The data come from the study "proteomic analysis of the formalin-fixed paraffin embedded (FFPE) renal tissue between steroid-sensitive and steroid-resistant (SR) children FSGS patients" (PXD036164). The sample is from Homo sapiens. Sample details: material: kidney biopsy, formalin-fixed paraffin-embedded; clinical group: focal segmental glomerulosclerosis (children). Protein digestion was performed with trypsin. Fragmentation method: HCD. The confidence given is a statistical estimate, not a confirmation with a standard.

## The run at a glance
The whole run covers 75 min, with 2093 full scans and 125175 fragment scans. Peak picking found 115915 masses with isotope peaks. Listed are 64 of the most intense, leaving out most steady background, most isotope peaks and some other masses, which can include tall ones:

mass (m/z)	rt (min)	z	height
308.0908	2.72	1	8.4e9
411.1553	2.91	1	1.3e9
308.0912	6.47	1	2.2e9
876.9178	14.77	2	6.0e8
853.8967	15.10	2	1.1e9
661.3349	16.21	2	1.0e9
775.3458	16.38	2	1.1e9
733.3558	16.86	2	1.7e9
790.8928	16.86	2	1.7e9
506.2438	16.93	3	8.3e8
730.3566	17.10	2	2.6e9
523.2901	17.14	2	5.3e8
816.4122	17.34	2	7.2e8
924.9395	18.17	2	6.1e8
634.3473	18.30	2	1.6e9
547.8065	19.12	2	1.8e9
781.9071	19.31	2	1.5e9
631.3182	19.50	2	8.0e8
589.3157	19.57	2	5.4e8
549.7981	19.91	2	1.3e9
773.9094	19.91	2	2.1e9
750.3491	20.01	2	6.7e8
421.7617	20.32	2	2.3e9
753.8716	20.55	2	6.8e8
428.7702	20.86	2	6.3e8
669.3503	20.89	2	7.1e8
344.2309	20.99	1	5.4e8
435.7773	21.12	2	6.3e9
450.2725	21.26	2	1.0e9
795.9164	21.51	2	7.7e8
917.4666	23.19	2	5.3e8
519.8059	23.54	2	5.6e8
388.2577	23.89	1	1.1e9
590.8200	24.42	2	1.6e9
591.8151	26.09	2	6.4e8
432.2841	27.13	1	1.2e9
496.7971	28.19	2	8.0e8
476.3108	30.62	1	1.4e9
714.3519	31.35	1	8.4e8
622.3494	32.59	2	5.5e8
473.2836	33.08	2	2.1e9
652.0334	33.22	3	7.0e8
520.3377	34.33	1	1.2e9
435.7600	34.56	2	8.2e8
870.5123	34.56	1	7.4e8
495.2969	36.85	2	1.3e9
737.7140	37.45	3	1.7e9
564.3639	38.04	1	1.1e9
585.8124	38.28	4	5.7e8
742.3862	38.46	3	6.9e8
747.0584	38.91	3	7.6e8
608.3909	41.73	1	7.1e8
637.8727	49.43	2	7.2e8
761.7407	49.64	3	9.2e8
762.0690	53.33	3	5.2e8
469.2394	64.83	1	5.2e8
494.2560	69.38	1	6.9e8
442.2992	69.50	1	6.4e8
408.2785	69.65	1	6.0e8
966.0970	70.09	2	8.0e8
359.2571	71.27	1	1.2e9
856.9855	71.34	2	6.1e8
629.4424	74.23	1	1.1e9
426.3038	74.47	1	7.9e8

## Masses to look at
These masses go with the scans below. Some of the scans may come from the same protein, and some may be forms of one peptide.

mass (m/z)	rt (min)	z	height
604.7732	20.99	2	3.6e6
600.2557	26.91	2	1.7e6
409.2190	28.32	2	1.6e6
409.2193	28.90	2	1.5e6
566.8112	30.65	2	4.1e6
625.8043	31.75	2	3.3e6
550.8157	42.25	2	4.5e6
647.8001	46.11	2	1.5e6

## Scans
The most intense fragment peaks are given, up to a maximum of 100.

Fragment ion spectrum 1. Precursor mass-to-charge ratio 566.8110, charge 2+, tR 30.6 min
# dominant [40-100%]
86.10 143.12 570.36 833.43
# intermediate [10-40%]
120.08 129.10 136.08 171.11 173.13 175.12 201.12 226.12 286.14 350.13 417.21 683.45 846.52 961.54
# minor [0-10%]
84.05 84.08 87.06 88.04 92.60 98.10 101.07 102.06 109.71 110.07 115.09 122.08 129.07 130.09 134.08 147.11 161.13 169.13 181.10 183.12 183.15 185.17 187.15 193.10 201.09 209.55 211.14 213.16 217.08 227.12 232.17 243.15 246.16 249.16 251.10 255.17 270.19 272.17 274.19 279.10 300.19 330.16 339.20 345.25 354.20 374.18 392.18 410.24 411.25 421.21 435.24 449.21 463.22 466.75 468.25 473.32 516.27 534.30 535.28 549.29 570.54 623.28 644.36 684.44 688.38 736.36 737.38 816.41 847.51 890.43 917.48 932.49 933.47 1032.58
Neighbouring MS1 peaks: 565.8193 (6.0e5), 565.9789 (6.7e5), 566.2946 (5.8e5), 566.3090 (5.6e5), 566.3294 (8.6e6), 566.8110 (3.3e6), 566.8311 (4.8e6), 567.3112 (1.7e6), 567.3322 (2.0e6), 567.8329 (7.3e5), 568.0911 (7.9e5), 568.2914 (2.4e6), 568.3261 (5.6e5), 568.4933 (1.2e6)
Interpreted peaks: 175.12 (y(1)); 274.19 (y(2)); 623.28 (y(5)); 736.36 (y(6)); 833.43 (y(7)); 417.21 (y(7)^2+); 932.49 (y(8)); 466.75 (y(8)^2+); 201.12 (b(2)); 300.19 (b(3)); 183.12 (b(2)-H2O); 173.13 (a(2)); 286.14 (int. GEV); 84.05 (Imm-E-H2O); 86.10 (Imm-L/I); 102.06 (Imm-E)
Rank 1: SLVPLM(+31.99)GEVR
Match confidence: 90%
From: Guanidino acid hydrolase, mitochondrial (AGMAT, Q9BSE5)

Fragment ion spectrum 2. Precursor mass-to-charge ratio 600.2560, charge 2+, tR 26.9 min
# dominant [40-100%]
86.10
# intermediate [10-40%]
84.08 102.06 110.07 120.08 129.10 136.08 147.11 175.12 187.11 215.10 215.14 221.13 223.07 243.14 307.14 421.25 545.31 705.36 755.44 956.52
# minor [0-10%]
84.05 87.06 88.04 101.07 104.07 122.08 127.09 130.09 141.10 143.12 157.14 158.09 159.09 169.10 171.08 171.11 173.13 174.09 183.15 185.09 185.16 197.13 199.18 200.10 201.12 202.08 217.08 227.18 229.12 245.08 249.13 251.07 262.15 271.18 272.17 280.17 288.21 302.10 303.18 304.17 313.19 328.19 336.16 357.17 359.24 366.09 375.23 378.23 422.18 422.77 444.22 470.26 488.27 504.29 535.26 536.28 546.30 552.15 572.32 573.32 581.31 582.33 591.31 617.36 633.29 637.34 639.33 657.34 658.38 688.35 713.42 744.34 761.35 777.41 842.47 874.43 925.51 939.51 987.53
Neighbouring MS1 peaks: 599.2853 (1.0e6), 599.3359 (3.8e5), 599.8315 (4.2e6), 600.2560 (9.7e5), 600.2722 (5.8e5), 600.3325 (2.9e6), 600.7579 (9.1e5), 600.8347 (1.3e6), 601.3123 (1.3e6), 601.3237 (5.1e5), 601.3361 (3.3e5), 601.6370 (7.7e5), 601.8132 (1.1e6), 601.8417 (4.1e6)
Interpreted peaks: 147.11 (y(1)); 307.14 (y(2)); 422.18 (y(3)); 535.26 (y(4)); 705.36 (y(6)); 251.07 (b(2)); 366.09 (b(3)); 552.15 (b(5)); 129.10 (y(1)-H2O); 130.09 (y(1)-NH3); 688.35 (y(6)-NH3); 223.07 (a(2)); 302.10 (int. DEG); 84.05 (Imm-E-H2O); 84.08 (Imm-K-NH3); 86.10 (Imm-L/I); 88.04 (Imm-D); 102.06 (Imm-E)
Rank 1: C(+47.98)VDEGLLDC(+57.02)K
Match confidence: 70%
From: Guanidino acid hydrolase, mitochondrial (AGMAT, Q9BSE5), if the peptide is right

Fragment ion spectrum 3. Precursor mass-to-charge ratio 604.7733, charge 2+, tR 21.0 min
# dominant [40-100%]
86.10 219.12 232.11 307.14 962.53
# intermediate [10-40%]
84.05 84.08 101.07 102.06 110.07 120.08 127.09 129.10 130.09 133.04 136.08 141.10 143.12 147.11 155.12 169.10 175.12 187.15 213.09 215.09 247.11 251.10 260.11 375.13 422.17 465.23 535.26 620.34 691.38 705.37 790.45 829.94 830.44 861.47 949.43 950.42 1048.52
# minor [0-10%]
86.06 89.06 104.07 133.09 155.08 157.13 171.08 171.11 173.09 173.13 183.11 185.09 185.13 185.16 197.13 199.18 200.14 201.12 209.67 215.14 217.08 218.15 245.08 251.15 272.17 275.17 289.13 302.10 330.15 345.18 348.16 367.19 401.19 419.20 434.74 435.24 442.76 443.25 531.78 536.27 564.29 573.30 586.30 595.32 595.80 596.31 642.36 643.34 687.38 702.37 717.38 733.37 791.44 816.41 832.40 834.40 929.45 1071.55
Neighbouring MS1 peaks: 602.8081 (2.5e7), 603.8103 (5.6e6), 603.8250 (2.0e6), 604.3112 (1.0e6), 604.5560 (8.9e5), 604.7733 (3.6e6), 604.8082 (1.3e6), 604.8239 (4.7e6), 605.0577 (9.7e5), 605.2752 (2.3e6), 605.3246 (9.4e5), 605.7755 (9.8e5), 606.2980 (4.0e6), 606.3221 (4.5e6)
Interpreted peaks: 147.11 (y(1)); 307.14 (y(2)); 422.17 (y(3)); 535.26 (y(4)); 705.37 (y(6)); 834.40 (y(7)); 949.43 (y(8)); 260.11 (b(2)); 375.13 (b(3)); 129.10 (y(1)-H2O); 130.09 (y(1)-NH3); 133.04 (a(1)); 232.11 (a(2)); 302.10 (int. DEG); 84.05 (Imm-E-H2O); 84.08 (Imm-K-NH3); 86.10 (Imm-L/I); 102.06 (Imm-E)
Rank 1: C(+57.02)VDEGLLDC(+57.02)K
Match confidence: 99%
From: Guanidino acid hydrolase, mitochondrial (AGMAT, Q9BSE5)
Apparently also in the isolation window: M(+15.99)VTAVASALSSR (2+), giving 175.12 (y(1)); 247.11 (b(2)); 348.16 (b(3)); 419.20 (b(4)); 620.34 (y(6)); 691.38 (y(7)); 790.45 (y(8)); 962.53 (y(10))

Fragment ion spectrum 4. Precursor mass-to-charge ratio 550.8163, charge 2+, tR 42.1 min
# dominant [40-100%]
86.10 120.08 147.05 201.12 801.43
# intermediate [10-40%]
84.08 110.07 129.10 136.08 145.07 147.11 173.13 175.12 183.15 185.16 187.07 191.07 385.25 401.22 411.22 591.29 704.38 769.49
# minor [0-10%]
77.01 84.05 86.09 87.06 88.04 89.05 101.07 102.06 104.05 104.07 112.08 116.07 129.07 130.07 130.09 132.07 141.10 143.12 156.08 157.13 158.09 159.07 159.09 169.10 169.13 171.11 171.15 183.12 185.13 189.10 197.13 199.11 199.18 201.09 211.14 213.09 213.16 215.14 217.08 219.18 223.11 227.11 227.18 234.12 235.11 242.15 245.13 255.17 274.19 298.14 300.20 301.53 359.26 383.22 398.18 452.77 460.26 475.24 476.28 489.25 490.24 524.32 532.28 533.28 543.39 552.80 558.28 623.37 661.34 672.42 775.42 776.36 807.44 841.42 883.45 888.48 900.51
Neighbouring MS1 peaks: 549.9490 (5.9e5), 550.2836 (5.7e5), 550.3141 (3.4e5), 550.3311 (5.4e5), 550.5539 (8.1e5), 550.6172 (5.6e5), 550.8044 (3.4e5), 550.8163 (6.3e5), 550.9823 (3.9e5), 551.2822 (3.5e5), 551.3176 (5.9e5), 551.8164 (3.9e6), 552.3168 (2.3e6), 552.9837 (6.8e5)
Relative to scan 1, this peptide measures about 31.99 Da lighter. Recurring here: that scan's b(2), y(1) and y(2). Shifted by that mass, divided by the ion's charge: that scan's y(5) to 591.29, y(6) to 704.38, y(7) to 801.43, y(7)^2+ to 401.22, y(8) to 900.51.
Interpreted peaks: 175.12 (y(1)); 274.19 (y(2)); 460.26 (y(4)); 591.29 (y(5)); 704.38 (y(6)); 801.43 (y(7)); 401.22 (y(7)^2+); 900.51 (y(8)); 201.12 (b(2)); 158.09 (y(1)-NH3); 183.12 (b(2)-H2O); 173.13 (a(2)); 84.05 (Imm-E-H2O); 86.10 (Imm-L/I); 102.06 (Imm-E); 104.05 (Imm-M)
Rank 1: SLVPLMGEVR
Match confidence: 99%
From: Guanidino acid hydrolase, mitochondrial (AGMAT, Q9BSE5)

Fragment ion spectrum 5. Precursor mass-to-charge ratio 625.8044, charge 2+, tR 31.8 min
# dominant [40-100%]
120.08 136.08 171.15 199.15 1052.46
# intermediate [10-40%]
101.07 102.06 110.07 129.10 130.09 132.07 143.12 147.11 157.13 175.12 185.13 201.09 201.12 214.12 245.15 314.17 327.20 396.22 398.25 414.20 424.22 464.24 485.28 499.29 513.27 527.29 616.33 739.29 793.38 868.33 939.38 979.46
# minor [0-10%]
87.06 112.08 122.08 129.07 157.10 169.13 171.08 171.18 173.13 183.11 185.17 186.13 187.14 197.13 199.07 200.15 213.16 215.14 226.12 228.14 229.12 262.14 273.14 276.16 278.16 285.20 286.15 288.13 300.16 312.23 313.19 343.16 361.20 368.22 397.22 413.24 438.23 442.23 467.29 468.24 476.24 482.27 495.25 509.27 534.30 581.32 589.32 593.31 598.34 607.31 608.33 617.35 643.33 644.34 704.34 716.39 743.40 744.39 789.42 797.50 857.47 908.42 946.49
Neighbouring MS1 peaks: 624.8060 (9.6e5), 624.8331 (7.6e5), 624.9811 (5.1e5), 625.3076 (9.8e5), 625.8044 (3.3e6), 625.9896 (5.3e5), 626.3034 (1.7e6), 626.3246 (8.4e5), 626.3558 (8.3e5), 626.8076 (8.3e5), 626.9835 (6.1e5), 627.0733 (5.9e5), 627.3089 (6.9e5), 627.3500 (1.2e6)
Interpreted peaks: 147.11 (y(1)); 278.16 (y(2)); 464.24 (y(3)); 739.29 (y(5)); 868.33 (y(6)); 939.38 (y(7)); 1052.46 (y(8)); 199.15 (b(2)); 312.23 (b(3)); 129.10 (y(1)-H2O); 130.09 (y(1)-NH3); 171.15 (a(2)); 314.17 (int. LAE); 102.06 (Imm-E)
Rank 1: VVLAEDC(+57.02)WMK
Match confidence: 99%
From: Guanidino acid hydrolase, mitochondrial (AGMAT, Q9BSE5)

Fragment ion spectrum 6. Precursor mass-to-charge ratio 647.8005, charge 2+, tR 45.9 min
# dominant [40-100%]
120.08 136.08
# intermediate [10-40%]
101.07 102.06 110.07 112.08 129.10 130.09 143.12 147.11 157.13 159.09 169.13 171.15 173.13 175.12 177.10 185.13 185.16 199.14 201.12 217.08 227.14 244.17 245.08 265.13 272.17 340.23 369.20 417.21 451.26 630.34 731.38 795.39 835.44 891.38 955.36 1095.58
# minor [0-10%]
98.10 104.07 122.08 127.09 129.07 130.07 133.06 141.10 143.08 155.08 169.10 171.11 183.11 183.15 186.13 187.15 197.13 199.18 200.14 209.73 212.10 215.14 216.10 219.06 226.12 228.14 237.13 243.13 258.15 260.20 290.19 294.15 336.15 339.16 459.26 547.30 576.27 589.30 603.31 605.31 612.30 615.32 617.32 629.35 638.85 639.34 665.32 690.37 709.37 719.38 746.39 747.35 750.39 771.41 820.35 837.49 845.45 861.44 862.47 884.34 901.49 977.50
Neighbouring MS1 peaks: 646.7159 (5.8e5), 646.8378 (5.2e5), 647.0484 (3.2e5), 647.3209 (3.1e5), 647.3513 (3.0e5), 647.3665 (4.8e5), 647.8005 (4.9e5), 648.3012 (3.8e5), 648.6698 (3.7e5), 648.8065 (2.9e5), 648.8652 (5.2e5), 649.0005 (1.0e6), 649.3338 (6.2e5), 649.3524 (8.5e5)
Interpreted peaks: 147.11 (y(1)); 294.15 (y(2)); 884.34 (y(6)); 955.36 (y(7)); 227.14 (b(2)); 340.23 (b(3)); 129.10 (y(1)-H2O); 130.09 (y(1)-NH3); 891.38 (y(7)-CH4SO); 199.14 (a(2)); 102.06 (Imm-E); 159.09 (Imm-W)
Rank 1: (+27.99)-VVLAEDC(+57.02)WM(+15.99)K
Match confidence: 40%
From: Guanidino acid hydrolase, mitochondrial (AGMAT, Q9BSE5), if the peptide is right

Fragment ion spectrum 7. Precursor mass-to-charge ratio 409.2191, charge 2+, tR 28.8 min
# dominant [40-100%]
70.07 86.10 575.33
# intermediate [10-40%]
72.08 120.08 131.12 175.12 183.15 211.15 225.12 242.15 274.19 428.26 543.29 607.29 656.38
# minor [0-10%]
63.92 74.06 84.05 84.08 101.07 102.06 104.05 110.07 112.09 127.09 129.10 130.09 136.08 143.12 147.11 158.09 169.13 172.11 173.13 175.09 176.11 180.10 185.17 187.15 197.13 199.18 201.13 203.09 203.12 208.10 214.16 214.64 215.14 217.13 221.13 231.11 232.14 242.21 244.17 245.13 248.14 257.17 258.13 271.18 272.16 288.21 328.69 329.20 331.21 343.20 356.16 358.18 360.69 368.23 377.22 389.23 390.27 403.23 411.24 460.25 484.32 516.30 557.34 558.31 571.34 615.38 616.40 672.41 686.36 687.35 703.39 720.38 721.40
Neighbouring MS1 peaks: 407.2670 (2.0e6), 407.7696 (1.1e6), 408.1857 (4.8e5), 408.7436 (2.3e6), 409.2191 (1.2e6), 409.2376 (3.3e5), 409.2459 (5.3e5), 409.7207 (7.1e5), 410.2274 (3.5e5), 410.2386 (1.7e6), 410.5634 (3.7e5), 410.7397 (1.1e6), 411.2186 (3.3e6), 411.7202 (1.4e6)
Against scan 4, this peptide measures about 283.19 Da lighter. Recurring here: scan 4's y(1), y(2) and y(4).
Interpreted peaks: 175.12 (y(1)); 274.19 (y(2)); 403.23 (y(3)); 460.25 (y(4)); 607.29 (y(5)); 720.38 (y(6)); 360.69 (y(6)^2+); 211.15 (b(2)); 358.18 (b(3)); 158.09 (y(1)-NH3); 257.17 (y(2)-NH3); 543.29 (y(5)-CH4SO); 656.38 (y(6)-CH4SO); 328.69 (y(6)-CH4SO^2+); 183.15 (a(2)); 377.22 (p-CH4SO^2+); 70.07 (Imm-P); 72.08 (Imm-V); 84.05 (Imm-E-H2O); 86.10 (Imm-L/I); 102.06 (Imm-E); 104.05 (Imm-M)
Rank 1: PLM(+15.99)GEVR
Match confidence: 90%
From: Guanidino acid hydrolase, mitochondrial (AGMAT, Q9BSE5)

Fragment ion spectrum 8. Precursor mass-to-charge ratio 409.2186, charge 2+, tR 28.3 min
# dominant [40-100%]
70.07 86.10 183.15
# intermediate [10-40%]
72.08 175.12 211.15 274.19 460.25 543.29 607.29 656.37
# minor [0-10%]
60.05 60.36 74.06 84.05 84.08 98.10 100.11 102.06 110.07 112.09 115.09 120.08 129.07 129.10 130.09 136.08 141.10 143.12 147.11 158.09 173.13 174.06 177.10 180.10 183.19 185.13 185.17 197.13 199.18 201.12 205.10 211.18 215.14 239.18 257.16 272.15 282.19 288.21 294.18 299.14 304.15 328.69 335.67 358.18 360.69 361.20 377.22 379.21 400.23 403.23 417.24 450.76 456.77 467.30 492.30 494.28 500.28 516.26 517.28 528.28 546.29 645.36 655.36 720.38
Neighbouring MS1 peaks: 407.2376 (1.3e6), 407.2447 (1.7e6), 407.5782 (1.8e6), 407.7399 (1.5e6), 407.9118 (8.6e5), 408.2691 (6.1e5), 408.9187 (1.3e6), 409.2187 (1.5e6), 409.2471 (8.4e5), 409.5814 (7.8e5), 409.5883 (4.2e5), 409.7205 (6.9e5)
Same precursor as scan 7 and at about the same time. Recurring here: that scan's b(3), y(1), y(2), y(3), y(4), y(5), y(6) and y(6)^2+.
Interpreted peaks: 175.12 (y(1)); 274.19 (y(2)); 403.23 (y(3)); 460.25 (y(4)); 607.29 (y(5)); 304.15 (y(5)^2+); 720.38 (y(6)); 360.69 (y(6)^2+); 211.15 (b(2)); 358.18 (b(3)); 158.09 (y(1)-NH3); 257.16 (y(2)-NH3); 543.29 (y(5)-CH4SO); 272.15 (y(5)-CH4SO^2+); 656.37 (y(6)-CH4SO); 328.69 (y(6)-CH4SO^2+); 294.18 (b(3)-CH4SO); 183.15 (a(2)); 377.22 (p-CH4SO^2+); 70.07 (Imm-P); 72.08 (Imm-V); 84.05 (Imm-E-H2O); 86.10 (Imm-L/I); 102.06 (Imm-E); 112.09 (Imm-R-NH3)
Rank 1: PLM(+15.99)GEVR
Match confidence: 99%
From: Guanidino acid hydrolase, mitochondrial (AGMAT, Q9BSE5)

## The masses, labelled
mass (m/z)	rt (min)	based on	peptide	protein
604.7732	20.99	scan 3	C(+57.02)VDEGLLDC(+57.02)K	AGMAT
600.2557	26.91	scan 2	C(+47.98)VDEGLLDC(+57.02)K (uncertain)	AGMAT, if the peptide is right
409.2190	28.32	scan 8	PLM(+15.99)GEVR	AGMAT
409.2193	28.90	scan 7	PLM(+15.99)GEVR	AGMAT
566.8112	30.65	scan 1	SLVPLM(+31.99)GEVR	AGMAT
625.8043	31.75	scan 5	VVLAEDC(+57.02)WMK	AGMAT
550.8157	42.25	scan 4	SLVPLMGEVR	AGMAT
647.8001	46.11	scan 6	(+27.99)-VVLAEDC(+57.02)WM(+15.99)K (only a guess)	AGMAT, if the peptide is right

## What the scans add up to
- Scans 1, 3, 4, 5, 7 and 8: 4 peptides of Guanidino acid hydrolase, mitochondrial (AGMAT, Q9BSE5). These scans cover residues 208-217 and 244-263 of its 352 residues. Scans 2 and 6 may belong here too.